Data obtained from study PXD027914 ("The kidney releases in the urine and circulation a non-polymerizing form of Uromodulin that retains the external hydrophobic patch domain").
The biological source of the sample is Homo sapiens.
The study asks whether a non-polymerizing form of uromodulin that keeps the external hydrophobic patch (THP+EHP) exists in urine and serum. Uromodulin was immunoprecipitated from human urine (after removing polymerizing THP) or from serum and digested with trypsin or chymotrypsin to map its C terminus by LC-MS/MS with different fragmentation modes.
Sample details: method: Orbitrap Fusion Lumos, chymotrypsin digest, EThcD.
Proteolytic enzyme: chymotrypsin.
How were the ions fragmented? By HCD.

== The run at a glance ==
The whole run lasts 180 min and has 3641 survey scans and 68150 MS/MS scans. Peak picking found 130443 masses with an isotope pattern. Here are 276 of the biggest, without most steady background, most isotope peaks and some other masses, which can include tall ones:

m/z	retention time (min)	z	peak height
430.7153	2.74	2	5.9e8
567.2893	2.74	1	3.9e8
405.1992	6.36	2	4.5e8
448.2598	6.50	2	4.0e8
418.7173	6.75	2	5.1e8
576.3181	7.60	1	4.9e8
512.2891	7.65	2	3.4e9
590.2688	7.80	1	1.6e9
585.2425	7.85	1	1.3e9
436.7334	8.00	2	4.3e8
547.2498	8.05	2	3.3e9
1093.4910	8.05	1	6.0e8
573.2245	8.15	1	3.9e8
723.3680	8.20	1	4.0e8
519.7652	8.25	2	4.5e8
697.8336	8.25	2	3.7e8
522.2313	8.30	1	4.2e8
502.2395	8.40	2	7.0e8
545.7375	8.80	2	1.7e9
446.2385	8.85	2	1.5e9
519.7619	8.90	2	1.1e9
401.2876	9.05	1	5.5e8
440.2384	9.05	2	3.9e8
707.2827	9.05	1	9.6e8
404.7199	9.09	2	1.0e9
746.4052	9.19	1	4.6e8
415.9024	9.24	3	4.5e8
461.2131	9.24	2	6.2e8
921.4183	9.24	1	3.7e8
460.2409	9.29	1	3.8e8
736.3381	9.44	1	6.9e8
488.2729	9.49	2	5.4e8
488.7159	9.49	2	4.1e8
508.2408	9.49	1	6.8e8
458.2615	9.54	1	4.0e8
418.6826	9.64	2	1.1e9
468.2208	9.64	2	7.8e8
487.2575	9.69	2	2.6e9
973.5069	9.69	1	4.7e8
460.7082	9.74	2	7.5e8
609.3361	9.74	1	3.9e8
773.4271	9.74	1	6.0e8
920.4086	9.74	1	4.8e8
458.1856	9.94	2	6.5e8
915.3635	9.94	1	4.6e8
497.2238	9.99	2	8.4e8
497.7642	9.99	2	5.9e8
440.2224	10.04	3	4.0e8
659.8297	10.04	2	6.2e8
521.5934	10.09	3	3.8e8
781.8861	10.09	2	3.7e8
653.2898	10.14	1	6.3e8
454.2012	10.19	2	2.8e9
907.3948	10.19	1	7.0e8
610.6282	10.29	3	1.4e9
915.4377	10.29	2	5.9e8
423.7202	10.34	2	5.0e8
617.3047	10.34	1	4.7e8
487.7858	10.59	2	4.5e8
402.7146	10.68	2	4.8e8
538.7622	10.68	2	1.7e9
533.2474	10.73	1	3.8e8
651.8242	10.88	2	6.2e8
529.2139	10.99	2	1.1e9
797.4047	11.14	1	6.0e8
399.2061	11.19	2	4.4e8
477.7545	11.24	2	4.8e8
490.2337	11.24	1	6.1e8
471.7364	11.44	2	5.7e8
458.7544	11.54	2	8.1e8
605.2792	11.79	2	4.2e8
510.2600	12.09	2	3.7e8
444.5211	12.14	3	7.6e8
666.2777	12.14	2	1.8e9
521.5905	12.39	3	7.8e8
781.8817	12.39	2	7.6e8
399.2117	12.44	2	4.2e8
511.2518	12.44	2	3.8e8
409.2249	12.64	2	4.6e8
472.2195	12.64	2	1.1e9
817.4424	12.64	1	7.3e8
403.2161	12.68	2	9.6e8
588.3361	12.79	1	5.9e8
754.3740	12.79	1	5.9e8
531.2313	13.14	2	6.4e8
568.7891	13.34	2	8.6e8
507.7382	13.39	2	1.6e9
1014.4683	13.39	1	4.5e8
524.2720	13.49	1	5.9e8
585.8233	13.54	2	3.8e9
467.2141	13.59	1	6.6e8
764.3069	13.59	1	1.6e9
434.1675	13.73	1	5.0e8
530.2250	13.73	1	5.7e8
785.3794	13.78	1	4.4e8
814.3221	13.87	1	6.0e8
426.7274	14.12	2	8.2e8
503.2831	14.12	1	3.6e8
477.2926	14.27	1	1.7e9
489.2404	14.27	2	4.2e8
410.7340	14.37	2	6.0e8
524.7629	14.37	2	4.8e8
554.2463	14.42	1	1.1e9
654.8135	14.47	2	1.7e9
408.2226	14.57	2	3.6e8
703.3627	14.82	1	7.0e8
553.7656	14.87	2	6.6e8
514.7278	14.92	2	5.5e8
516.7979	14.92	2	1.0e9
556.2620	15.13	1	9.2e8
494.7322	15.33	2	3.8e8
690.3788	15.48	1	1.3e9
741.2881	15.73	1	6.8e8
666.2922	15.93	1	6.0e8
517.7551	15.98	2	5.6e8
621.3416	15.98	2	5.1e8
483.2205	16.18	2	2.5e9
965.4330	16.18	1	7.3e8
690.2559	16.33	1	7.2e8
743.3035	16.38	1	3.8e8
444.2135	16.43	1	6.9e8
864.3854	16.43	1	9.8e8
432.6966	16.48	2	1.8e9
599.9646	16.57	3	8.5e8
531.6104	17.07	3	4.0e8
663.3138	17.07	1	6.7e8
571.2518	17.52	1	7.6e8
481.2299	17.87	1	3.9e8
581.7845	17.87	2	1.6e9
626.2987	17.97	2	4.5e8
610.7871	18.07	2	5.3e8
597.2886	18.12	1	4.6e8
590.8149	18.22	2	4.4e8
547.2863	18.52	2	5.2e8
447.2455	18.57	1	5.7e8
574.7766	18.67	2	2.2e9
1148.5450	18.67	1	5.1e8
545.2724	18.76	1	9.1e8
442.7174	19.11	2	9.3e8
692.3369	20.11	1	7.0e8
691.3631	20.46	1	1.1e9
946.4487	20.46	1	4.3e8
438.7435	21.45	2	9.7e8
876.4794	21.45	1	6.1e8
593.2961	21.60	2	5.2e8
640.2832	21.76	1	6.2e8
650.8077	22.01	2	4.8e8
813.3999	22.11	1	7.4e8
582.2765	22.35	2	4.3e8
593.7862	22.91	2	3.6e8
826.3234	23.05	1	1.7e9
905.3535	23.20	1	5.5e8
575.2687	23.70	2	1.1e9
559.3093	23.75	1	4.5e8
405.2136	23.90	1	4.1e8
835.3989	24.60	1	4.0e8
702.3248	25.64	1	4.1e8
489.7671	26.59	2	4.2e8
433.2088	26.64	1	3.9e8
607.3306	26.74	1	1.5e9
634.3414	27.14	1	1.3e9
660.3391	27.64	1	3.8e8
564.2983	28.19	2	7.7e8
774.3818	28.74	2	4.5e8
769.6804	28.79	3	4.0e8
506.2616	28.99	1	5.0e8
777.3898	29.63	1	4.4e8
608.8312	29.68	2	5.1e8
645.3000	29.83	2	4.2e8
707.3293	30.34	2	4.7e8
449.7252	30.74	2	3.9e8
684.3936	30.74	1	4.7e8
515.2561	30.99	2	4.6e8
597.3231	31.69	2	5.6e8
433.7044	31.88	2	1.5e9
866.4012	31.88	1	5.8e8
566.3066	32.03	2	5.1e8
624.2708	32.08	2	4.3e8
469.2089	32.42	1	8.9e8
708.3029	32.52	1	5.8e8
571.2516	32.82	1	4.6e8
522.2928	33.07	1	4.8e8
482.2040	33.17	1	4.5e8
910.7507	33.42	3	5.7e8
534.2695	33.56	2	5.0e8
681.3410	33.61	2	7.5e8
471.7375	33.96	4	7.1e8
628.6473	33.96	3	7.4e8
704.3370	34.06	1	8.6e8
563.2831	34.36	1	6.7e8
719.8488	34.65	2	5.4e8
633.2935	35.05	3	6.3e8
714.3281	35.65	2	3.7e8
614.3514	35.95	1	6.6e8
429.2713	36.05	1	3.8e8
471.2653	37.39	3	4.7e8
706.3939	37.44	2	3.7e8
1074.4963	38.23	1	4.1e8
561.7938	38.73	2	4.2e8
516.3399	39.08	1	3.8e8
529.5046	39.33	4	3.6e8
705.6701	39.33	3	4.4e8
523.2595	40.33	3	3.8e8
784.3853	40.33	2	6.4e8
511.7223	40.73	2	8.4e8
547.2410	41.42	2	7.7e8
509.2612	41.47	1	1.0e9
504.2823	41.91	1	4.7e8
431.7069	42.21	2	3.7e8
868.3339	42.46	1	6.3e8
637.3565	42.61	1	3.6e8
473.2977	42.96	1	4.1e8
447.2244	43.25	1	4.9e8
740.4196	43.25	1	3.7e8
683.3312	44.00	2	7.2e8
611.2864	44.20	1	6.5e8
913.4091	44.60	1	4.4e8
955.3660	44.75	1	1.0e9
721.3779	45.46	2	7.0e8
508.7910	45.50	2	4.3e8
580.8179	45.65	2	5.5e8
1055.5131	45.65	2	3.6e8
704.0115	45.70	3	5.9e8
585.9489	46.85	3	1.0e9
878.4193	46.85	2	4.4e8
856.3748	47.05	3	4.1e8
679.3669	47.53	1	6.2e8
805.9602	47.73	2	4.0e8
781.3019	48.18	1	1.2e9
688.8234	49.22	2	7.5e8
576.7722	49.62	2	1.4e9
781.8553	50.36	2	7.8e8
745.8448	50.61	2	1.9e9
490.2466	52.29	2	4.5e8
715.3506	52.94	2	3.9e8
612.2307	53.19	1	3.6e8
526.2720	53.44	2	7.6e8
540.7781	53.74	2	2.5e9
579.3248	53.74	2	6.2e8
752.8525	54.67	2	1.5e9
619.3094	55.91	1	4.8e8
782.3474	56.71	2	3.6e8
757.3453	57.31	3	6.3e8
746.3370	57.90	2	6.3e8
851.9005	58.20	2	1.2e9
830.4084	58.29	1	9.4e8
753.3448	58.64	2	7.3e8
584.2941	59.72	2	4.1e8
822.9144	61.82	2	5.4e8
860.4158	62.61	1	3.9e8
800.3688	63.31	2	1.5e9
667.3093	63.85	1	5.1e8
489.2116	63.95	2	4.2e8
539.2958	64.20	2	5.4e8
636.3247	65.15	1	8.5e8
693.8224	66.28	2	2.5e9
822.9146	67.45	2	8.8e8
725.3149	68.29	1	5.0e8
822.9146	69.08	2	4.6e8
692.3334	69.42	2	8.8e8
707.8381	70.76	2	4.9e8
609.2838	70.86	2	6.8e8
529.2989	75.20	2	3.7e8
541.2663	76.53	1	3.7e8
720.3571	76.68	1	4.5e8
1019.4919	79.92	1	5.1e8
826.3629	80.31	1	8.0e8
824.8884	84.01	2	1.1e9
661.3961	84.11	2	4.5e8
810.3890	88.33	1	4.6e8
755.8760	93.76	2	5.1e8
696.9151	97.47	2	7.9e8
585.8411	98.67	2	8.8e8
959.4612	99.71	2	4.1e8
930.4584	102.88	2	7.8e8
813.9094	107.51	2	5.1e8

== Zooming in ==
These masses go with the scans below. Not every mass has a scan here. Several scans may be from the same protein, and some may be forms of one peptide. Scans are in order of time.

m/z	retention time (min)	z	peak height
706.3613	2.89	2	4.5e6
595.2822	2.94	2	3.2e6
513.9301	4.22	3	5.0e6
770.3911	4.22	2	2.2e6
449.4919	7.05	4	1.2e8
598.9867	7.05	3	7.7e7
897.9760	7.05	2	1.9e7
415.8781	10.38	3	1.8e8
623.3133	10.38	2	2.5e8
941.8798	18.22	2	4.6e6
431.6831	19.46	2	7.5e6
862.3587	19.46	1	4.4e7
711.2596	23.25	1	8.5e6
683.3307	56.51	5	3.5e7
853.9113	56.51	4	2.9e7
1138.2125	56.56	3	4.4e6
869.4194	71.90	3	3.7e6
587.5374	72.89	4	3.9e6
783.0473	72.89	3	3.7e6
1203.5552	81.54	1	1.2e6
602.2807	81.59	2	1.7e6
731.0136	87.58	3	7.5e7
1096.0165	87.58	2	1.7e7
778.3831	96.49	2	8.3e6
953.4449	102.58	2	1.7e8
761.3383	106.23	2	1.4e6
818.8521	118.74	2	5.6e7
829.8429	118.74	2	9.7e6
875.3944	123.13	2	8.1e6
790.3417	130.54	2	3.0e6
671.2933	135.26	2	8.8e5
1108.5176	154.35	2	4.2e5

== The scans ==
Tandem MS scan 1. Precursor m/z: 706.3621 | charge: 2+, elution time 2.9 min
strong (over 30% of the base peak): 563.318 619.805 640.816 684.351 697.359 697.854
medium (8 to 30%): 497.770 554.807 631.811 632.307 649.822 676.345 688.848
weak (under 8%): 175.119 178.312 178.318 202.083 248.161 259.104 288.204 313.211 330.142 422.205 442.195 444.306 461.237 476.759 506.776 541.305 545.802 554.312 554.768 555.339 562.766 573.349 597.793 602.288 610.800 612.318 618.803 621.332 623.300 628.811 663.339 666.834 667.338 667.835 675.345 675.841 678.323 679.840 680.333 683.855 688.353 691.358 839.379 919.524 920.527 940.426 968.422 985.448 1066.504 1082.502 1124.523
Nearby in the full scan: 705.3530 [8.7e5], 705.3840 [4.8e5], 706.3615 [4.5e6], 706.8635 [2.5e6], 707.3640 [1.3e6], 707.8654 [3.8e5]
Fragment assignments:
- a3, 259.104
- y2, 288.204
- int. RR, 313.211
- y3, 444.306
- y9-H2O^2, 554.312
- y9-NH3^2, 554.807
- y4-H2O, 555.339
- b10^2, 562.766
- y9^2, 563.318
- y4, 573.349
- y10-NH3^2, 612.318
- b11-H2O^2, 631.811
- b11-NH3^2, 632.307
- b11^2, 640.816
- parent-H2O^2, 697.359
- parent-NH3^2, 697.854
- b8, 839.379
- a9, 940.426
- b9, 968.422
- b10, 1124.523
Plausible peptides:
1) GNDHSATRERRL [0.80]
2) another sequence or form [0.20]
Source protein: Inter-alpha-trypsin inhibitor heavy chain H4 (ITIH4, Q14624), if the peptide is right

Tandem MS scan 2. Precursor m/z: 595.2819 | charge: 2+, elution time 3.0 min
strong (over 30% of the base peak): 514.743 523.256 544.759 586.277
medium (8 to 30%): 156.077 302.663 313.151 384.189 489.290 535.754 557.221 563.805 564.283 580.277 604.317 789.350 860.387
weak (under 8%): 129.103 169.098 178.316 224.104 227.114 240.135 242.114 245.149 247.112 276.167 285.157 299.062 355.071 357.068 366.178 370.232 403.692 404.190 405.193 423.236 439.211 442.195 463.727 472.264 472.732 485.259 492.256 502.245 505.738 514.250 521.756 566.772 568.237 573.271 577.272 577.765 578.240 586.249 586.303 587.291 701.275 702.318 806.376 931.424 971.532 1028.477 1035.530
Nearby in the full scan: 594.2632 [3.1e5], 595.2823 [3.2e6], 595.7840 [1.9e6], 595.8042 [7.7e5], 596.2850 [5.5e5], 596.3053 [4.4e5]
Fragment assignments:
- int. PA, 169.098
- b3-H2O, 224.104
- int. PAA, 240.135
- b3, 242.114
- y2, 276.167
- a4, 285.157
- b4, 313.151
- b5-H2O, 366.178
- int. GRR, 370.232
- b5, 384.189
- y7^2, 403.692
- y8^2, 439.211
- int. PAASD, 442.195
- y4-NH3, 472.264
- int. DGRR, 485.259
- y4, 489.290
- y10-H2O^2, 514.250
- y10-NH3^2, 514.743
- y10^2, 523.256
- b11^2, 535.754
- int. PAASDD, 557.221
- y11^2, 566.772
- b7-H2O, 568.237
- b7, 586.249
- parent-H2O^2, 586.277
- y5-H2O, 586.303
- y5-NH3, 587.291
- y5, 604.317
- b8, 701.275
- y6-NH3, 702.318
- y7-NH3, 789.350
- y7, 806.376
- y8-NH3, 860.387
- y9-NH3, 931.424
- y10-NH3, 1028.477
Plausible peptides:
1) GSPAASDDGRRT [0.99]
Source protein: Inter-alpha-trypsin inhibitor heavy chain H4 (ITIH4, Q14624)

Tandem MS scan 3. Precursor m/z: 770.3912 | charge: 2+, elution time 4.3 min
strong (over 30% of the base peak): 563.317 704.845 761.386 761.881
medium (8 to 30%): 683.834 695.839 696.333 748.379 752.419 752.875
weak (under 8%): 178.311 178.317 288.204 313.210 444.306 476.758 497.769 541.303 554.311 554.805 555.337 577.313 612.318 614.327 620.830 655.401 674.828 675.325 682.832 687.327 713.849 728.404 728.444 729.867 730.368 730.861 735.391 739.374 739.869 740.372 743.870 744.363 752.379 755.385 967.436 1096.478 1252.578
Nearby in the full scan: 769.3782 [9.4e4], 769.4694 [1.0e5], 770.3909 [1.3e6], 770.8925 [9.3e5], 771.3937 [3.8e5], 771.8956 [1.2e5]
Fragment assignments:
- y2, 288.204
- int. RR, 313.210
- y3, 444.306
- y9-H2O^2, 554.311
- y9-NH3^2, 554.805
- y4-H2O, 555.337
- y9^2, 563.317
- y10-NH3^2, 612.318
- y10^2, 620.830
- b12-H2O^2, 695.839
- b12-NH3^2, 696.333
- b12^2, 704.845
- parent-H2O^2, 761.386
- parent-NH3^2, 761.881
- b9, 967.436
- b10, 1096.478
- b11, 1252.578
Plausible peptides:
1) QGNDHSATRERRL [0.99]
Source protein: Inter-alpha-trypsin inhibitor heavy chain H4 (ITIH4, Q14624)

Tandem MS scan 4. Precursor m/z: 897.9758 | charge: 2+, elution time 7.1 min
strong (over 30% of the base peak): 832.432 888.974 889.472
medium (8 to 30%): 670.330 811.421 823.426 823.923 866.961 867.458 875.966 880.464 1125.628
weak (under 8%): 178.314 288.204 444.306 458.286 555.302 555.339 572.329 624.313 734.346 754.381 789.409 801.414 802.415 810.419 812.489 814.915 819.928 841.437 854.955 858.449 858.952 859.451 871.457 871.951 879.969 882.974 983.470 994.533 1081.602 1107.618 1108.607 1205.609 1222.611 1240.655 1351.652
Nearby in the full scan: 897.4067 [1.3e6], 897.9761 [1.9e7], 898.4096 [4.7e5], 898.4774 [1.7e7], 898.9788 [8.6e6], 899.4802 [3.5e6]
Compared with scan 3, the neutral mass is about 255.17 Da heavier. Recurring here: that scan's y2 and y3. Moved by the same mass, divided by the ion's charge: scan 3's b9 to 1222.611 (b11 here), b10 to 1351.652 (b12 here), b12^2 to 832.432 (b14^2 here).
Fragment assignments:
- y2, 288.204
- y3, 444.306
- b5, 555.302
- y4-H2O, 555.339
- b6, 670.330
- b13^2, 754.381
- y14-NH3^2, 811.421
- y6-H2O, 812.489
- y14^2, 819.928
- b14-H2O^2, 823.426
- b14-NH3^2, 823.923
- b14^2, 832.432
- parent-H2O^2, 888.974
- parent-NH3^2, 889.472
- y9-H2O, 1107.618
- y9-NH3, 1108.607
- y9, 1125.628
- b11, 1222.611
- y10, 1240.655
- b12, 1351.652
Plausible peptides:
1) RVQGNDHSATRERRL [0.99]
Source protein: Inter-alpha-trypsin inhibitor heavy chain H4 (ITIH4, Q14624)

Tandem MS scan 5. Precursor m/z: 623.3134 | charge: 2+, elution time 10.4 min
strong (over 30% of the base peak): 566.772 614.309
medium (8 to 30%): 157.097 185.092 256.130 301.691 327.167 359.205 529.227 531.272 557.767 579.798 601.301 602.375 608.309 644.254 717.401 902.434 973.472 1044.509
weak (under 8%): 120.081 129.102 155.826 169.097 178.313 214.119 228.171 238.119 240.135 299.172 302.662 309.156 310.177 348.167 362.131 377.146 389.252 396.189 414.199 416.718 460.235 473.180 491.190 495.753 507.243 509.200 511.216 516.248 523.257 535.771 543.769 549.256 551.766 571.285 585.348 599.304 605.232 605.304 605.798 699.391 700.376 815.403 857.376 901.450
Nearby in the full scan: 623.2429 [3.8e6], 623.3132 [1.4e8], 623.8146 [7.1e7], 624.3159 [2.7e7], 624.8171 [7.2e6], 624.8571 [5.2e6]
Fragment assignments:
- a2, 157.097
- int. PA, 169.097
- b2, 185.092
- b3-H2O, 238.119
- int. PAA, 240.135
- b3, 256.130
- a4, 299.172
- b4-H2O, 309.156
- b4, 327.167
- y6^2, 359.205
- y3, 389.252
- b5-H2O, 396.189
- b5, 414.199
- y7^2, 416.718
- y8^2, 460.235
- y9^2, 495.753
- b10^2, 507.243
- b6-H2O, 511.216
- b6, 529.227
- y10^2, 531.272
- b11-NH3^2, 549.256
- b11^2, 557.767
- y11-NH3^2, 571.285
- y11^2, 579.798
- y5-NH3, 585.348
- y5, 602.375
- parent-H2O^2, 614.309
- b7, 644.254
- y6-H2O, 699.391
- y6-NH3, 700.376
- y6, 717.401
- y7-NH3, 815.403
- b9, 857.376
- y8-H2O, 901.450
- y8-NH3, 902.434
- y9-NH3, 973.472
- y10-NH3, 1044.509
Plausible peptides:
1) SPAASDDGRRTL [0.99]
Source protein: Inter-alpha-trypsin inhibitor heavy chain H4 (ITIH4, Q14624)

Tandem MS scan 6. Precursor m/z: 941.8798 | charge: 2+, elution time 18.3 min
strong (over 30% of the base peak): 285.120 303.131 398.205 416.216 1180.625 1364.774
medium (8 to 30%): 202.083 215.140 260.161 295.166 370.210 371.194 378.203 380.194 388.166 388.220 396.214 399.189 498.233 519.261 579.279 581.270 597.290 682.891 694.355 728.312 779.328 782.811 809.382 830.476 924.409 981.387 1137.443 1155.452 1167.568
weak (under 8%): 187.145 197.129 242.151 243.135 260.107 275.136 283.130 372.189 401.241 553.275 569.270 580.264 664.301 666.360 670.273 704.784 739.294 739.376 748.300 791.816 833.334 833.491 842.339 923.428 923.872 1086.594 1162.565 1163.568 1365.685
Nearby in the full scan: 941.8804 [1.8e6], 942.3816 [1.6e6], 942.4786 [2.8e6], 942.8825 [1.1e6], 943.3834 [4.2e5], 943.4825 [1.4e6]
Fragment assignments:
- y2, 283.130
- b5, 664.301
- b12^2, 670.273
- b13-H2O^2, 704.784
- y7, 728.312
- b14-H2O^2, 748.300
- b6, 779.328
- b15-H2O^2, 791.816
- b16-H2O^2, 842.339
- b8, 981.387
- b10-H2O, 1137.443
- b10, 1155.452
Plausible peptides:
1) (pyro)-QRQHMDSDSSPSSSSTY [0.90]
Source protein: Ribonuclease pancreatic (RNASE1, P07998)

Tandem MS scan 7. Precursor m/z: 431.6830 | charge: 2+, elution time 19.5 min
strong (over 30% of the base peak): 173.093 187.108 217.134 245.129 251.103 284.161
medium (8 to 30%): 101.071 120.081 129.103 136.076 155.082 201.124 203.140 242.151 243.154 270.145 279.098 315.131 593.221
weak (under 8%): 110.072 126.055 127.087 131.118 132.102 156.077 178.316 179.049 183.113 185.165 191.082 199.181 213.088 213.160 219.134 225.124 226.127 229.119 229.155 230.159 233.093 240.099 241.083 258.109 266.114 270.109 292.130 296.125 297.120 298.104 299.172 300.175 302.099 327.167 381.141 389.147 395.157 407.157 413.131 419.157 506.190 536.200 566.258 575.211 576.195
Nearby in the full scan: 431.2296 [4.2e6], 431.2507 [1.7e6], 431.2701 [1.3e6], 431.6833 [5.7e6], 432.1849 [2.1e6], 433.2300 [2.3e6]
Fragment assignments:
- imm(Q), 101.071
- imm(Y), 136.076
- y2-H2O, 155.082
- y2, 173.093
- a2, 251.103
- y3, 270.145
- b2, 279.098
- int. QEG-H2O, 297.120
- int. QEG, 315.131
- y4, 327.167
- b3-H2O, 389.147
- b3, 407.157
- b4, 536.200
- y6-H2O, 566.258
- b5-H2O, 575.211
- b5-NH3, 576.195
- b5, 593.221
Plausible peptides:
1) DYQEGPPG [0.99]
Source protein: Inter-alpha-trypsin inhibitor heavy chain H4 (ITIH4, Q14624)

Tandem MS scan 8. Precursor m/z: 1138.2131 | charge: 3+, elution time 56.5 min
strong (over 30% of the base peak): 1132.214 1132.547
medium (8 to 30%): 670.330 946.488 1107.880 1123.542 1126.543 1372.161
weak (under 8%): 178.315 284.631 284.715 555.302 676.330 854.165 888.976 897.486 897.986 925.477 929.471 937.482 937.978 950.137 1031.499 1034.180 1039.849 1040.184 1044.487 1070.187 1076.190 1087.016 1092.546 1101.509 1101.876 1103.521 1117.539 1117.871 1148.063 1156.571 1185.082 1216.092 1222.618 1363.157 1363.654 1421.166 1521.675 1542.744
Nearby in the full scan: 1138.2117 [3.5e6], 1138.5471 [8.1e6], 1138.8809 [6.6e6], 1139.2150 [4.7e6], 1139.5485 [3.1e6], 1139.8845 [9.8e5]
Compared with scan 4, this peptide measures about 1617.68 Da heavier. Recurring here: scan 4's b5, b6 and b11.
Fragment assignments:
- b5, 555.302
- b6, 670.330
- b12^2, 676.330
- b15^2, 888.976
- b16-H2O^2, 937.482
- b16-NH3^2, 937.978
- b16^2, 946.488
- y17^2, 1031.499
- y9, 1044.487
- y18-H2O^2, 1087.016
- y10, 1101.509
- parent-H2O^3, 1132.214
- parent-NH3^3, 1132.547
- b19-NH3^2, 1148.063
- b19^2, 1156.571
- b20^2, 1185.082
- y20-NH3^2, 1216.092
- b11, 1222.618
- y23-H2O^2, 1363.157
- y23-NH3^2, 1363.654
- y23^2, 1372.161
- y24-NH3^2, 1421.166
- y13, 1521.675
Plausible peptides:
1) RVQGNDHSATRERRLDYQEGPPGVEISC(cam)W [0.90]
Source protein: Inter-alpha-trypsin inhibitor heavy chain H4 (ITIH4, Q14624)

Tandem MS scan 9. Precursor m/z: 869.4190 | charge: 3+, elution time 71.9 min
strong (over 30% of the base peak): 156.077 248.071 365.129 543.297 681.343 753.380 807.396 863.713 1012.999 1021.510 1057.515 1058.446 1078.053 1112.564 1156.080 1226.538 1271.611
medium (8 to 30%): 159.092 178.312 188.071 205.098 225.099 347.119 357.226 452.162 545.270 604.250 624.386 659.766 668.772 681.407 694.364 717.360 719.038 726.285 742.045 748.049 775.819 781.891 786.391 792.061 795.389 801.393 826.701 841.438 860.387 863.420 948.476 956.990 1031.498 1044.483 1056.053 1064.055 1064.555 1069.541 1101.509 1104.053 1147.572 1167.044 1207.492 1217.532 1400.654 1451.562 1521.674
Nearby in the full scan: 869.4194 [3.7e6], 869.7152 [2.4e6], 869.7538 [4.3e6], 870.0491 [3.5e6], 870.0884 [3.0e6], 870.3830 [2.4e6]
Against scan 8, the neutral mass is about 806.38 Da lighter. The peaks in common include scan 8's y9, y10, y13 and y17^2. Moved by the same mass, divided by the ion's charge: scan 8's b16^2 to 543.297 (b9^2 here), b19^2 to 753.380 (b12^2 here), b20^2 to 781.891 (b13^2 here).
Fragment assignments:
- imm(W), 159.092
- y1, 205.098
- y2-H2O, 347.119
- y2, 365.129
- y3, 452.162
- b9^2, 543.297
- b5, 545.270
- b12^2, 753.380
- b13^2, 781.891
- parent-H2O^3, 863.420
- b17-NH3^2, 948.476
- b17^2, 956.990
- b18-NH3^2, 1012.999
- b18^2, 1021.510
- y17^2, 1031.498
- y9, 1044.483
- b19-NH3^2, 1069.541
- b19^2, 1078.053
- y10, 1101.509
- b20-H2O^2, 1112.564
- y13, 1521.674
Plausible peptides:
1) SATRERRLDYQEGPPGVEISC(cam)W [0.90]
Source protein: Inter-alpha-trypsin inhibitor heavy chain H4 (ITIH4, Q14624)

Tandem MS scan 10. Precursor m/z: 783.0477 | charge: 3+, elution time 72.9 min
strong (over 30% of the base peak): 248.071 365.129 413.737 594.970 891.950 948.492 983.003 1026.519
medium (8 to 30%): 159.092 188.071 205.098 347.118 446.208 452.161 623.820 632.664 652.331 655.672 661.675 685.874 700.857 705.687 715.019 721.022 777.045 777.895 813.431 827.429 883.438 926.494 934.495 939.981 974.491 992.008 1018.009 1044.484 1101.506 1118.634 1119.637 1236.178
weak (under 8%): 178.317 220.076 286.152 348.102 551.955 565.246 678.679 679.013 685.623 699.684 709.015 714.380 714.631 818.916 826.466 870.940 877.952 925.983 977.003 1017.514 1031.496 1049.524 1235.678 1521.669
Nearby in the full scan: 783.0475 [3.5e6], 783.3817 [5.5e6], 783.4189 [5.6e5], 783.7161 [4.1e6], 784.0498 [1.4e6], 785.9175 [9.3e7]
Against scan 9, the neutral mass is about 259.11 Da lighter. The peaks in common include scan 9's y1, y2, y3, y9, y10, y13 and y17^2. Moved by the same mass, divided by the ion's charge: scan 9's b5 to 286.152 (b2 here), b9^2 to 413.737 (b6^2 here), b12^2 to 623.820 (b9^2 here), b13^2 to 652.331 (b10^2 here), b17^2 to 827.429 (b14^2 here).
Fragment assignments:
- imm(W), 159.092
- y1, 205.098
- int. SC(cam)-CO, 220.076
- int. SC(cam), 248.071
- b2, 286.152
- y2-H2O, 347.118
- y2, 365.129
- b6^2, 413.737
- y3, 452.161
- y4, 565.246
- b9^2, 623.820
- b10^2, 652.331
- b11^2, 700.857
- parent-H2O^3, 777.045
- b13^2, 777.895
- b14-NH3^2, 818.916
- b6, 826.466
- b14^2, 827.429
- b15-NH3^2, 883.438
- b15^2, 891.950
- b16-NH3^2, 939.981
- b16^2, 948.492
- b17-H2O^2, 983.003
- b17^2, 992.008
- y17^2, 1031.496
- y9, 1044.484
- y10, 1101.506
- y13, 1521.669
Plausible peptides:
1) RERRLDYQEGPPGVEISC(cam)W [0.99]
Source protein: Inter-alpha-trypsin inhibitor heavy chain H4 (ITIH4, Q14624)

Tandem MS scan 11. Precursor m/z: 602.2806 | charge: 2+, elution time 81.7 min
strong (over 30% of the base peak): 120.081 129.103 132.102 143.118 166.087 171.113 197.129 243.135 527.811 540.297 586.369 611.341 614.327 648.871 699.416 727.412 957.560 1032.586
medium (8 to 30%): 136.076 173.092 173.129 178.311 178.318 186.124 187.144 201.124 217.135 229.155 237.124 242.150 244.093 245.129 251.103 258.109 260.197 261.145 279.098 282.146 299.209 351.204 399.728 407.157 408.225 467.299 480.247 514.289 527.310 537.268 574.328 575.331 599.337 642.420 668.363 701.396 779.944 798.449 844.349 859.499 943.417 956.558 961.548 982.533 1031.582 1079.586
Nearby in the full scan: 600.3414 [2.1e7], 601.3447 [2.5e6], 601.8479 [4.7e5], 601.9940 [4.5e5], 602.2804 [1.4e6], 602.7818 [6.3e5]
Compared with scan 7, the neutral mass is about 341.20 Da heavier. Recurring here: scan 7's b2 and b3. Moved by the same mass: that scan's y2 to 514.289 (y5 here), y3 to 611.341 (y6 here), y4 to 668.363 (y7 here).
Fragment assignments:
- y1, 132.102
- imm(Y), 136.076
- y2-H2O, 243.135
- a2, 251.103
- y2, 261.145
- b2, 279.098
- b3, 407.157
- y5, 514.289
- y6, 611.341
- y7, 668.363
- b8, 844.349
- b9, 943.417
Plausible peptides:
1) DYQEGPPGVEI [0.99]
Source protein: Inter-alpha-trypsin inhibitor heavy chain H4 (ITIH4, Q14624)

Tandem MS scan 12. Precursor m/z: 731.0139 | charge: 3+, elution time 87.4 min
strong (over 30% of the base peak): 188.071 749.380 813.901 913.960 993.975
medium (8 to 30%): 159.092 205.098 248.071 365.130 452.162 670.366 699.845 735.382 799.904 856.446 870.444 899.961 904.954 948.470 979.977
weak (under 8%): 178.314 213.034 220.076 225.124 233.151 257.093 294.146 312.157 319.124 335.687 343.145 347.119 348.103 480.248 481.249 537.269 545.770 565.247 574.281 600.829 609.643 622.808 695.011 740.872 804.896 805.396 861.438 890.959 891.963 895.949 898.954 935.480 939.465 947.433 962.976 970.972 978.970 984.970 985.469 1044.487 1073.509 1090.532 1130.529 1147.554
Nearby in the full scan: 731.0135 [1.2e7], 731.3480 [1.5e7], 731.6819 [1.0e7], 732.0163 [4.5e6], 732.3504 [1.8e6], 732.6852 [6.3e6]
Relative to scan 10, the neutral mass is about 156.10 Da lighter. Recurring here: scan 10's y1, y2, y3, y4 and y9. Moved by the same mass, divided by the ion's charge: scan 10's b6 to 670.366 (b5 here), b6^2 to 335.687 (b5^2 here), b9^2 to 545.770 (b8^2 here), b10^2 to 574.281 (b9^2 here), b11^2 to 622.808 (b10^2 here).
Fragment assignments:
- imm(W), 159.092
- y1, 205.098
- int. SC(cam)-CO, 220.076
- int. SC(cam), 248.071
- b5^2, 335.687
- y2-H2O, 347.119
- y2, 365.130
- y3, 452.162
- int. PPGVE, 480.248
- b7^2, 481.249
- b8^2, 545.770
- y4, 565.247
- b9^2, 574.281
- b10^2, 622.808
- b5, 670.366
- b12^2, 699.845
- b13-NH3^2, 740.872
- b13^2, 749.380
- b14-H2O^2, 804.896
- b14-NH3^2, 805.396
- b14^2, 813.901
- b15-H2O^2, 861.438
- b15^2, 870.444
- b16-H2O^2, 904.954
- b16^2, 913.960
- y8, 947.433
- b17-H2O^2, 984.970
- b17-NH3^2, 985.469
- b17^2, 993.975
- y9, 1044.487
- b8-NH3, 1073.509
- b8, 1090.532
- b9-NH3, 1130.529
- b9, 1147.554
Plausible peptides:
1) ERRLDYQEGPPGVEISC(cam)W [0.99]
Source protein: Inter-alpha-trypsin inhibitor heavy chain H4 (ITIH4, Q14624)

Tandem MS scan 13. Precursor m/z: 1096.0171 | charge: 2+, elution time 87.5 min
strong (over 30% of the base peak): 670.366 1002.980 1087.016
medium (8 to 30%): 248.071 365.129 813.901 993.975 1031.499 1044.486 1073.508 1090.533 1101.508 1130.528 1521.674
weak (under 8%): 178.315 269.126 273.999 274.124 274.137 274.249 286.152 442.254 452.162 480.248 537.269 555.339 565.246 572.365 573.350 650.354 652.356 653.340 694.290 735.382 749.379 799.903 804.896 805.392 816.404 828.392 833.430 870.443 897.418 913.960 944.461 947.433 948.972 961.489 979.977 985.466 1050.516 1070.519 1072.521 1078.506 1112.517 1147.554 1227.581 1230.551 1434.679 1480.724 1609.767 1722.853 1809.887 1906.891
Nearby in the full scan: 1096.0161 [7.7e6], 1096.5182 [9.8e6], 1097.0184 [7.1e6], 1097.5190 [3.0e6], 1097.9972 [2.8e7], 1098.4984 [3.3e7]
Same neutral mass as scan 12, at another charge and at about the same time. The peaks in common include scan 12's b15^2, b16^2, b17^2, y2, y3, y4, y8 and y9.
Fragment assignments:
- int. SC(cam), 248.071
- b2-NH3, 269.126
- b2, 286.152
- y2, 365.129
- b3, 442.254
- y3, 452.162
- int. PPGVE, 480.248
- b4, 555.339
- y4, 565.246
- b5-H2O, 652.356
- b5-NH3, 653.340
- b5, 670.366
- y5, 694.290
- b13^2, 749.379
- b14-H2O^2, 804.896
- b14-NH3^2, 805.392
- b14^2, 813.901
- b6-NH3, 816.404
- b6, 833.430
- b15^2, 870.443
- b16^2, 913.960
- b7-NH3, 944.461
- y8, 947.433
- b7, 961.489
- b17-NH3^2, 985.466
- b17^2, 993.975
- y17^2, 1031.499
- y9, 1044.486
- b8-H2O, 1072.521
- b8-NH3, 1073.508
- parent-H2O^2, 1087.016
- b8, 1090.533
- y10, 1101.508
- b9-NH3, 1130.528
- b9, 1147.554
- b10-NH3, 1227.581
- y11, 1230.551
- b13-NH3, 1480.724
- y13, 1521.674
- b14-NH3, 1609.767
- b15-NH3, 1722.853
- b16-NH3, 1809.887
Plausible peptides:
1) ERRLDYQEGPPGVEISC(cam)W [0.99]
Source protein: Inter-alpha-trypsin inhibitor heavy chain H4 (ITIH4, Q14624)

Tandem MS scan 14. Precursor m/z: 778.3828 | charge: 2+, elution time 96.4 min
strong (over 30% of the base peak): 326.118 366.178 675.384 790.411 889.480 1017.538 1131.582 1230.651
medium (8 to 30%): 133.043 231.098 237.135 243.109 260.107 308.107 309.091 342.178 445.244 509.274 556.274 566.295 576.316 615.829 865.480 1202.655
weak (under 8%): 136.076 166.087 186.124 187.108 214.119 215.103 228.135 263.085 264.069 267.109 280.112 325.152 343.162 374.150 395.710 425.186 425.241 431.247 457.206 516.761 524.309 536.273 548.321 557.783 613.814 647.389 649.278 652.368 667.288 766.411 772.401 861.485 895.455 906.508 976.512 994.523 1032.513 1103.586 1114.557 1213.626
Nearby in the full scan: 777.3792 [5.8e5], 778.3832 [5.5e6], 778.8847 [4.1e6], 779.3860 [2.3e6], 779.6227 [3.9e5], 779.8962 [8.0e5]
Fragment assignments:
- imm(C(cam)), 133.043
- y1, 166.087
- int. NV-CO, 186.124
- int. VD-CO, 187.108
- int. NV, 214.119
- int. VD, 215.103
- int. VQ, 228.135
- b2, 237.135
- int. QN, 243.109
- int. VC(cam), 260.107
- int. HE, 267.109
- y2-H2O, 308.107
- y2, 326.118
- int. VQN, 342.178
- int. DVQ, 343.162
- b3, 366.178
- int. NVC(cam), 374.150
- b7^2, 395.710
- y3, 425.186
- int. PLVD, 425.241
- b8^2, 445.244
- int. DVQN, 457.206
- b9^2, 509.274
- int. PLVDV, 524.309
- a5, 548.321
- b10-NH3^2, 557.783
- b10^2, 566.295
- b5, 576.316
- b11^2, 615.829
- a6, 647.389
- int. PLVDVQ, 652.368
- y5, 667.288
- b6, 675.384
- b7-H2O, 772.401
- b7, 790.411
- a8, 861.485
- b8, 889.480
- b9, 1017.538
- a10, 1103.586
- b10-NH3, 1114.557
- b10, 1131.582
- a11, 1202.655
- b11-NH3, 1213.626
- b11, 1230.651
Plausible peptides:
1) VHEPLVDVQNVC(cam)F [0.99]
Source protein: Ribonuclease pancreatic (RNASE1, P07998)

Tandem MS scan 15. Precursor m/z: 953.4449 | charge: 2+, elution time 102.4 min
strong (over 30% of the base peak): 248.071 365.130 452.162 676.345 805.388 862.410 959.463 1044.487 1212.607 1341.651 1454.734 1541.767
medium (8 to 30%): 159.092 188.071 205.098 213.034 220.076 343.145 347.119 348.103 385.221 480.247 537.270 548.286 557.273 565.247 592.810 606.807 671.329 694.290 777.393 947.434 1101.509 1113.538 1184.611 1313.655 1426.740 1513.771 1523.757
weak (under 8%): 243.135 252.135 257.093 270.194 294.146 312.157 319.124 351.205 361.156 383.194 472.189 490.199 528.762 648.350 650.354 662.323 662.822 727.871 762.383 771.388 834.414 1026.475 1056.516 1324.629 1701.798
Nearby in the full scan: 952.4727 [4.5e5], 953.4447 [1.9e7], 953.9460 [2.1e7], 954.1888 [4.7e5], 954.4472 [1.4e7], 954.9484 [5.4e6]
Relative to scan 13, the neutral mass is about 285.14 Da lighter. Shared peaks include scan 13's y2, y3, y4, y5, y8, y9 and y10. Moved by the same mass: that scan's b4 to 270.194 (b2 here), b5 to 385.221 (b3 here), b6 to 548.286 (b4 here), b7 to 676.345 (b5 here), b8 to 805.388 (b6 here).
Fragment assignments:
- imm(W), 159.092
- y1, 205.098
- int. SC(cam)-CO, 220.076
- int. EI, 243.135
- int. SC(cam), 248.071
- int. GPP, 252.135
- b2, 270.194
- int. ISC(cam)-H2O, 343.145
- y2-H2O, 347.119
- int. PPGV, 351.205
- int. ISC(cam), 361.156
- y2, 365.130
- int. PGVE, 383.194
- b3, 385.221
- y3, 452.162
- int. PPGVE, 480.247
- int. EISC(cam), 490.199
- b9^2, 528.762
- b4, 548.286
- b10^2, 557.273
- y4, 565.247
- b11^2, 606.807
- a5, 648.350
- b12-H2O^2, 662.323
- b12-H2O^2 13C, 662.822
- b12^2, 671.329
- b5, 676.345
- y5, 694.290
- b13^2, 727.871
- b14-H2O^2, 762.383
- b14^2, 771.388
- a6, 777.393
- b6, 805.388
- a7, 834.414
- b7, 862.410
- y8, 947.434
- b8, 959.463
- y9-H2O, 1026.475
- y9, 1044.487
- b9, 1056.516
- y10, 1101.509
- b10, 1113.538
- a11, 1184.611
- b11, 1212.607
- a12, 1313.655
- b12-NH3, 1324.629
- b12, 1341.651
- a13, 1426.740
- b13, 1454.734
- a14, 1513.771
- b14-H2O, 1523.757
- b14, 1541.767
- b15, 1701.798
Plausible peptides:
1) RLDYQEGPPGVEISC(cam)W [0.99]
Source protein: Inter-alpha-trypsin inhibitor heavy chain H4 (ITIH4, Q14624)

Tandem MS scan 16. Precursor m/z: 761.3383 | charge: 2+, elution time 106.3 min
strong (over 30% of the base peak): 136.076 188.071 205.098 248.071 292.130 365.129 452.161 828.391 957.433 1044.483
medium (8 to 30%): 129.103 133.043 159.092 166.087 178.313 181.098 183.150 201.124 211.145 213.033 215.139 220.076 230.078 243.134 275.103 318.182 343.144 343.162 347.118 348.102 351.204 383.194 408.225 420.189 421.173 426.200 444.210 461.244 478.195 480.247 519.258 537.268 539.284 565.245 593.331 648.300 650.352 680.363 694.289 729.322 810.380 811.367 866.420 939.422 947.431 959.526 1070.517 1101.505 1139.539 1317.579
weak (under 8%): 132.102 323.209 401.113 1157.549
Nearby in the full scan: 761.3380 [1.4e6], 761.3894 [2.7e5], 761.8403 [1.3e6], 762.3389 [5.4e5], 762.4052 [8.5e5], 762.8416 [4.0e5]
Compared with scan 15, this peptide measures about 384.21 Da lighter. Shared peaks include that scan's y1, y2, y3, y4, y5, y8, y9 and y10. Moved by the same mass: scan 15's b5 to 292.130 (b2 here), b6 to 421.173 (b3 here), b7 to 478.195 (b4 here), b10 to 729.322 (b7 here), b11 to 828.391 (b8 here).
Fragment assignments:
- imm(C(cam)), 133.043
- imm(Y), 136.076
- imm(W), 159.092
- int. IS, 201.124
- y1, 205.098
- int. EI-CO, 215.139
- int. SC(cam)-CO, 220.076
- int. EI, 243.134
- int. SC(cam), 248.071
- b2-NH3, 275.103
- b2, 292.130
- y2-H2O, 347.118
- int. PPGV, 351.204
- y2, 365.129
- int. PGVE, 383.194
- b3, 421.173
- y3, 452.161
- b4, 478.195
- int. PPGVE, 480.247
- y4, 565.245
- int. PPGVEI, 593.331
- y5, 694.289
- b7, 729.322
- b8-H2O, 810.380
- b8-NH3, 811.367
- b8, 828.391
- b9-H2O, 939.422
- y8, 947.431
- b9, 957.433
- y9, 1044.483
- b10, 1070.517
- y10, 1101.505
- b11-H2O, 1139.539
- b11, 1157.549
- b12, 1317.579
Plausible peptides:
1) YQEGPPGVEISC(cam)W [0.99]
Source protein: Inter-alpha-trypsin inhibitor heavy chain H4 (ITIH4, Q14624)

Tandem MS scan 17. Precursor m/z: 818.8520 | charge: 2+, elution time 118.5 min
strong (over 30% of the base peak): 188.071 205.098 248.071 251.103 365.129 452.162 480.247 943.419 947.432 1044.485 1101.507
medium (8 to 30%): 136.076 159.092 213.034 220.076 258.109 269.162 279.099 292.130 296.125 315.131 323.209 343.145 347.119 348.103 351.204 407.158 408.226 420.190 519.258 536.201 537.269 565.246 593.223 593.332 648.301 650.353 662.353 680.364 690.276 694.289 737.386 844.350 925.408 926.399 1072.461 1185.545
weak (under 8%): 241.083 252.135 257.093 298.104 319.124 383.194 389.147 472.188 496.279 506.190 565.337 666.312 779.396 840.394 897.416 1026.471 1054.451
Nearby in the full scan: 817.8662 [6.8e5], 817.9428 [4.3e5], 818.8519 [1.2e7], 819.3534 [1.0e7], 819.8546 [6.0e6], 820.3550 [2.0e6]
Relative to scan 16, the neutral mass is about 115.03 Da heavier. The peaks in common include that scan's y1, y2, y3, y4, y5, y8, y9 and y10. Moved by the same mass: that scan's b2 to 407.158 (b3 here), b3 to 536.201 (b4 here), b4 to 593.223 (b5 here), b7 to 844.350 (b8 here), b8 to 943.419 (b9 here).
Fragment assignments:
- imm(Y), 136.076
- imm(W), 159.092
- y1, 205.098
- int. SC(cam)-CO, 220.076
- int. SC(cam), 248.071
- a2, 251.103
- int. GPP, 252.135
- int. QE, 258.109
- b2, 279.099
- int. YQ, 292.130
- int. QEG, 315.131
- y2-H2O, 347.119
- int. PPGV, 351.204
- y2, 365.129
- int. PGVE, 383.194
- b3-H2O, 389.147
- b3, 407.158
- y3, 452.162
- int. PPGVE, 480.247
- int. PGVEI, 496.279
- b4, 536.201
- y4, 565.246
- b5, 593.223
- int. PPGVEI, 593.332
- b6, 690.276
- y5, 694.289
- b8, 844.350
- b9-H2O, 925.408
- b9-NH3, 926.399
- b9, 943.419
- y8, 947.432
- y9-H2O, 1026.471
- y9, 1044.485
- b10-H2O, 1054.451
- b10, 1072.461
- y10, 1101.507
- b11, 1185.545
Plausible peptides:
1) DYQEGPPGVEISC(cam)W [0.99]
Source protein: Inter-alpha-trypsin inhibitor heavy chain H4 (ITIH4, Q14624)

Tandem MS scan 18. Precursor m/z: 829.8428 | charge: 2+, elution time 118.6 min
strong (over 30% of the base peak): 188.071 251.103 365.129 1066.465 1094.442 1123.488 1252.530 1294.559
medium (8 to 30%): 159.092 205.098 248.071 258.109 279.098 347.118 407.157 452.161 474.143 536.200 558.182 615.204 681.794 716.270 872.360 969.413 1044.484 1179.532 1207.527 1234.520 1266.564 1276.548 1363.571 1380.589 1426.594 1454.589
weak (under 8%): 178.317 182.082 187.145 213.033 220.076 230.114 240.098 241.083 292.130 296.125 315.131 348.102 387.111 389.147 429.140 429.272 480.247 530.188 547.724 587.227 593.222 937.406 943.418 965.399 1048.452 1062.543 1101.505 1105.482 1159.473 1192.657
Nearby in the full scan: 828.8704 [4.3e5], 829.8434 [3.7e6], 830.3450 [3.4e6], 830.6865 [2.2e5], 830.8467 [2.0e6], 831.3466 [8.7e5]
Against scan 17, the neutral mass is about 21.98 Da heavier. The peaks in common include that scan's b2, b3, b4, b5, b9, y1, y2 and y3. Shifted by that mass: scan 17's b10 to 1094.442, b11 to 1207.527, y5 to 716.270, y8 to 969.413, y9 to 1066.465.
Fragment assignments:
- imm(W), 159.092
- y1, 205.098
- int. SC(cam)-CO, 220.076
- int. QE-CO, 230.114
- int. QE-H2O, 240.098
- int. SC(cam), 248.071
- a2, 251.103
- int. QE, 258.109
- b2, 279.098
- int. YQ, 292.130
- int. QEG, 315.131
- y2-H2O, 347.118
- y2, 365.129
- b3-H2O, 389.147
- b3, 407.157
- y3, 452.161
- b4, 536.200
- b5, 593.222
- y5, 716.270
- y7, 872.360
- b9, 943.418
- y8, 969.413
- y9-H2O, 1048.452
- y9, 1066.465
- b10, 1094.442
- y10-H2O, 1105.482
- y10, 1123.488
- a11, 1179.532
- b11, 1207.527
- y11-H2O, 1234.520
- y11, 1252.530
- a12, 1266.564
- b12-H2O, 1276.548
- b12, 1294.559
- y12-NH3, 1363.571
- y12, 1380.589
- a13, 1426.594
- b13, 1454.589
Plausible peptides:
1) DYQEGPPGVEISC(cam)W + a sodium ion in place of a proton (+21.982 Da) (site open) [0.90]
Source protein: Inter-alpha-trypsin inhibitor heavy chain H4 (ITIH4, Q14624)

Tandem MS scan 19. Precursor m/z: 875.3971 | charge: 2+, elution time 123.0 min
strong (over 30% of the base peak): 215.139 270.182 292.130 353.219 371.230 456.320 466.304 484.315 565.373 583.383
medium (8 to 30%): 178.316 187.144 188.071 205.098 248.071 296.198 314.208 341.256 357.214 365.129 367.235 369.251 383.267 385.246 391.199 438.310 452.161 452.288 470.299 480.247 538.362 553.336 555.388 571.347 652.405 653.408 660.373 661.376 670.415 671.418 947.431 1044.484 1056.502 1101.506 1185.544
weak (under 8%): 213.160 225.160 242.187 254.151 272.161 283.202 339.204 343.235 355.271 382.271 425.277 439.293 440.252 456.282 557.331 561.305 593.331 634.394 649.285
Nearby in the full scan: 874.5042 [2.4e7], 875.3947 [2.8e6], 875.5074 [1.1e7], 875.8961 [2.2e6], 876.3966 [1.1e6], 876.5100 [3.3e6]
Against scan 17, this peptide measures about 113.09 Da heavier. Recurring here: that scan's y1, y2, y3, y8, y9 and y10. Shifted by that mass: scan 17's b4 to 649.285 (b5 here), b9 to 1056.502 (b10 here), b10 to 1185.544 (b11 here).
Fragment assignments:
- y1, 205.098
- y2, 365.129
- y3, 452.161
- b5, 649.285
- y8, 947.431
- y9, 1044.484
- b10, 1056.502
- y10, 1101.506
- b11, 1185.544
Plausible peptides:
1) LDYQEGPPGVEISC(cam)W [0.90]
Source protein: Inter-alpha-trypsin inhibitor heavy chain H4 (ITIH4, Q14624)

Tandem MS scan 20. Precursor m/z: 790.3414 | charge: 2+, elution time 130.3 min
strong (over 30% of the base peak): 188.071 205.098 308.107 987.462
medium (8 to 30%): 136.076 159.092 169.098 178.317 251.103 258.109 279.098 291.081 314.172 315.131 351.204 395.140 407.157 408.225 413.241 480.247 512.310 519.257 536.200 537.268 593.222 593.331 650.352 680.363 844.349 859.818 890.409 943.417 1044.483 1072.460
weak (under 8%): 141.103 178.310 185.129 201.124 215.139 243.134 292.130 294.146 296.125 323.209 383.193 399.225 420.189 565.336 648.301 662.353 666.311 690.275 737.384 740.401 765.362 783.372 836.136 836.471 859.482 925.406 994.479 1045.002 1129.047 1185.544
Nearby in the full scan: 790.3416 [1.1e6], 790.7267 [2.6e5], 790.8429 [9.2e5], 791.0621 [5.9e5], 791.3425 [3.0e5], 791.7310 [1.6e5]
Relative to scan 17, this peptide measures about 57.02 Da lighter. The peaks in common include that scan's b4, b5, b6, b8, b9, b10, b11 and y1. Moved by the same mass: scan 17's y2 to 308.107, y3 to 395.140, y8 to 890.409, y9 to 987.462, y10 to 1044.483.
Fragment assignments:
- imm(Y), 136.076
- imm(W), 159.092
- int. IS, 201.124
- y1, 205.098
- int. EI-CO, 215.139
- int. EI, 243.134
- a2, 251.103
- int. QE, 258.109
- b2, 279.098
- int. YQ, 292.130
- y2, 308.107
- int. QEG, 315.131
- int. PPGV, 351.204
- int. PGVE, 383.193
- y3, 395.140
- int. GVEI, 399.225
- b3, 407.157
- int. PPGVE, 480.247
- b4, 536.200
- b5, 593.222
- int. PPGVEI, 593.331
- b6, 690.275
- b8, 844.349
- y8, 890.409
- b9-H2O, 925.406
- b9, 943.417
- y9, 987.462
- y10, 1044.483
- b10, 1072.460
- b11, 1185.544
Plausible peptides:
1) DYQEGPPGVEISCW [0.99]
Source protein: Inter-alpha-trypsin inhibitor heavy chain H4 (ITIH4, Q14624)

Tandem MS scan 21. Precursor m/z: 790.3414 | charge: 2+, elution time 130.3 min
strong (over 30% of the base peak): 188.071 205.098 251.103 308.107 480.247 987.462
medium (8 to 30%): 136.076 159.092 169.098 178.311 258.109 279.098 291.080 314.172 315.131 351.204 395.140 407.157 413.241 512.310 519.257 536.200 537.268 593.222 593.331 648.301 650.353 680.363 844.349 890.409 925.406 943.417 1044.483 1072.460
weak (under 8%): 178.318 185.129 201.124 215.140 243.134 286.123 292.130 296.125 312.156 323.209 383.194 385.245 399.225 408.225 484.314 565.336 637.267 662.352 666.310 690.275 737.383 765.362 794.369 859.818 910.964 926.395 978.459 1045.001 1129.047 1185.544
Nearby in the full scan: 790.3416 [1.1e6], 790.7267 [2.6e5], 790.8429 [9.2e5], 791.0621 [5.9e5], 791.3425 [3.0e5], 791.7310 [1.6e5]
The same precursor as scan 20 and at about the same time. Shared peaks include that scan's b10, b11, y1, y2, y3, y8, y9 and y10.
Fragment assignments:
- imm(Y), 136.076
- imm(W), 159.092
- int. IS, 201.124
- y1, 205.098
- int. EI-CO, 215.140
- int. EI, 243.134
- a2, 251.103
- int. QE, 258.109
- b2, 279.098
- int. YQ, 292.130
- y2, 308.107
- int. QEG, 315.131
- int. PPGV, 351.204
- int. PGVE, 383.194
- y3, 395.140
- int. GVEI, 399.225
- b3, 407.157
- int. PPGVE, 480.247
- b4, 536.200
- b5, 593.222
- int. PPGVEI, 593.331
- y5, 637.267
- b6, 690.275
- b8, 844.349
- y8, 890.409
- b9-H2O, 925.406
- b9-NH3, 926.395
- b9, 943.417
- y9, 987.462
- y10, 1044.483
- b10, 1072.460
- b11, 1185.544
Plausible peptides:
1) DYQEGPPGVEISCW [0.99]
Source protein: Inter-alpha-trypsin inhibitor heavy chain H4 (ITIH4, Q14624)

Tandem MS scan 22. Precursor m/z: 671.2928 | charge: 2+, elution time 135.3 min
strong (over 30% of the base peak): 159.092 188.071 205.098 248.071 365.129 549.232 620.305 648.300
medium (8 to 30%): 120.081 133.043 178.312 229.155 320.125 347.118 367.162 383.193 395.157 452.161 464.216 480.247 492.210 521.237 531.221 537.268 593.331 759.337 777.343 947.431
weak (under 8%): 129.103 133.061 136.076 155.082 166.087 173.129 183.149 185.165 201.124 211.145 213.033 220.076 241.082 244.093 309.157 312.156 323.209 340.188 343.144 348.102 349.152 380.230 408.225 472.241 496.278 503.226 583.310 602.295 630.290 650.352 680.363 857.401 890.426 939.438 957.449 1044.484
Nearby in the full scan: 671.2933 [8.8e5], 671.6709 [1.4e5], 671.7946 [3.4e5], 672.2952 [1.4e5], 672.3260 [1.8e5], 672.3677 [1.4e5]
Against scan 16, this peptide measures about 180.09 Da lighter. Shared peaks include that scan's y1, y2, y3, y8 and y9. Moved by the same mass: scan 16's b3 to 241.082 (b2 here), b7 to 549.232 (b6 here), b8 to 648.300 (b7 here), b9 to 777.343 (b8 here), b10 to 890.426 (b9 here).
Fragment assignments:
- imm(C(cam)), 133.043
- int. GP, 155.082
- imm(W), 159.092
- int. IS-CO, 173.129
- int. IS, 201.124
- y1, 205.098
- int. SC(cam)-CO, 220.076
- b2, 241.082
- int. SC(cam), 248.071
- int. GPPG, 309.157
- y2-H2O, 347.118
- y2, 365.129
- a4, 367.162
- int. PGVE, 383.193
- b4, 395.157
- y3, 452.161
- a5, 464.216
- int. PPGVE, 480.247
- b5, 492.210
- int. PGVEI, 496.278
- a6, 521.237
- b6-H2O, 531.221
- b6, 549.232
- int. PGVEIS, 583.310
- int. PPGVEI, 593.331
- a7, 620.305
- b7-H2O, 630.290
- b7, 648.300
- b8-H2O, 759.337
- b8, 777.343
- b9, 890.426
- y8, 947.431
- y9, 1044.484
Plausible peptides:
1) (pyro)-QEGPPGVEISC(cam)W [0.99]
Source protein: Inter-alpha-trypsin inhibitor heavy chain H4 (ITIH4, Q14624)

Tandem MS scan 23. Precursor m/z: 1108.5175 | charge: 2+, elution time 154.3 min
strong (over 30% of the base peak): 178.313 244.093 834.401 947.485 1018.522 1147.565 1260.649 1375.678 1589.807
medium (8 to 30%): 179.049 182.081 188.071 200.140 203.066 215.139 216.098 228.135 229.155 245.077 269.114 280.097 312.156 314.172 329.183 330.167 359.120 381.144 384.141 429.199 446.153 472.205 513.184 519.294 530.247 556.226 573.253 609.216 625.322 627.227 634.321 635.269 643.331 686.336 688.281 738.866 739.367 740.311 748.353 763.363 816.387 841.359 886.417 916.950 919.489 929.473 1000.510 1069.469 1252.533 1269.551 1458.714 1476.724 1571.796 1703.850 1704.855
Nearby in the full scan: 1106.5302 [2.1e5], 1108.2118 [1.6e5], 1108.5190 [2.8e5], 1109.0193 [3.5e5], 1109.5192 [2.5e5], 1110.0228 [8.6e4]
Fragment assignments:
- y1, 182.081
- b2, 200.140
- int. DS, 203.066
- int. TL, 215.139
- int. NE-CO, 216.098
- int. LN, 228.135
- int. NE, 244.093
- int. DE, 245.077
- y2, 269.114
- int. LDT-H2O, 312.156
- int. EAI, 314.172
- int. TLN, 329.183
- int. LDT, 330.167
- int. NED, 359.120
- y3, 384.141
- int. DEAI, 429.199
- int. NEDS, 446.153
- int. LNED, 472.205
- y4, 513.184
- b5, 519.294
- y5-H2O, 609.216
- y5, 627.227
- b6, 634.321
- b14^2, 738.866
- b14^2 13C, 739.367
- y6, 740.311
- b7, 763.363
- b8-H2O, 816.387
- b8, 834.401
- y7, 841.359
- b17^2, 916.950
- a9, 919.489
- b9-H2O, 929.473
- b9, 947.485
- b10-H2O, 1000.510
- b10, 1018.522
- y9, 1069.469
- b11, 1147.565
- y11-NH3, 1252.533
- b12, 1260.649
- y11, 1269.551
- b13, 1375.678
- b14-H2O, 1458.714
- b14, 1476.724
- b15-H2O, 1571.796
- b15, 1589.807
- b16, 1703.850
- b16 13C, 1704.855
Plausible peptides:
1) AKTAFDEAIAELDTLNEDSY [0.99]
Source protein: 14-3-3 protein theta (YWHAQ, P27348)

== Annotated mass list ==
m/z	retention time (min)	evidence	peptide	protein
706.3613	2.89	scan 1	GNDHSATRERRL (uncertain)	ITIH4, if the peptide is right
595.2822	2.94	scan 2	GSPAASDDGRRT	ITIH4
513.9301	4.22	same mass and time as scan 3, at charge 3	QGNDHSATRERRL	ITIH4
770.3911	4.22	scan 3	QGNDHSATRERRL	ITIH4
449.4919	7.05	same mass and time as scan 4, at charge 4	RVQGNDHSATRERRL	ITIH4
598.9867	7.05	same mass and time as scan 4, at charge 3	RVQGNDHSATRERRL	ITIH4
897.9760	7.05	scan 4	RVQGNDHSATRERRL	ITIH4
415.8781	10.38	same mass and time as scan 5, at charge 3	SPAASDDGRRTL	ITIH4
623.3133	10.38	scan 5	SPAASDDGRRTL	ITIH4
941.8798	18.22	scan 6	(pyro)-QRQHMDSDSSPSSSSTY	RNASE1
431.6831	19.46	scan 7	DYQEGPPG	ITIH4
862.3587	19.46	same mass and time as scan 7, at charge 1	DYQEGPPG	ITIH4
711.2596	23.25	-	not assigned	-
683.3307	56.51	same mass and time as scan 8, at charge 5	RVQGNDHSATRERRLDYQEGPPGVEISC(cam)W	ITIH4
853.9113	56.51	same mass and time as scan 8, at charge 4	RVQGNDHSATRERRLDYQEGPPGVEISC(cam)W	ITIH4
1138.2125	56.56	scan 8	RVQGNDHSATRERRLDYQEGPPGVEISC(cam)W	ITIH4
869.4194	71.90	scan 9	SATRERRLDYQEGPPGVEISC(cam)W	ITIH4
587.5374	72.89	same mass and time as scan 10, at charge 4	RERRLDYQEGPPGVEISC(cam)W	ITIH4
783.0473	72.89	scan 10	RERRLDYQEGPPGVEISC(cam)W	ITIH4
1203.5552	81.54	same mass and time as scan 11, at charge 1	DYQEGPPGVEI	ITIH4
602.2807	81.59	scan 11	DYQEGPPGVEI	ITIH4
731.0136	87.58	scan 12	ERRLDYQEGPPGVEISC(cam)W	ITIH4
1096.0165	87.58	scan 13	ERRLDYQEGPPGVEISC(cam)W	ITIH4
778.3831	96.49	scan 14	VHEPLVDVQNVC(cam)F	RNASE1
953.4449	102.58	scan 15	RLDYQEGPPGVEISC(cam)W	ITIH4
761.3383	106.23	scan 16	YQEGPPGVEISC(cam)W	ITIH4
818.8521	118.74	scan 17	DYQEGPPGVEISC(cam)W	ITIH4
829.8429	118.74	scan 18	DYQEGPPGVEISC(cam)W plus a sodium ion in place of a proton (+21.982 Da), site not determined	ITIH4
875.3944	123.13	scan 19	LDYQEGPPGVEISC(cam)W	ITIH4
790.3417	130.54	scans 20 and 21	DYQEGPPGVEISCW	ITIH4
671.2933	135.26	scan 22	(pyro)-QEGPPGVEISC(cam)W	ITIH4
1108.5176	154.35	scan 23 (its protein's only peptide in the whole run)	AKTAFDEAIAELDTLNEDSY	YWHAQ (rests on one peptide)

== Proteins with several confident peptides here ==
- Scans 2, 3, 4, 5, 7, 8, 9, 10, 11, 12, 13, 15, 16, 17, 18, 19, 20, 21 and 22: 15 peptides of Inter-alpha-trypsin inhibitor heavy chain H4 (ITIH4, Q14624). These scans cover residues 885-926 of its 930 residues. Scan 1 may belong here too.
- Scans 6 and 14: 2 peptides of Ribonuclease pancreatic (RNASE1, P07998). These scans cover residues 37-53 and 75-87 of its 156 residues.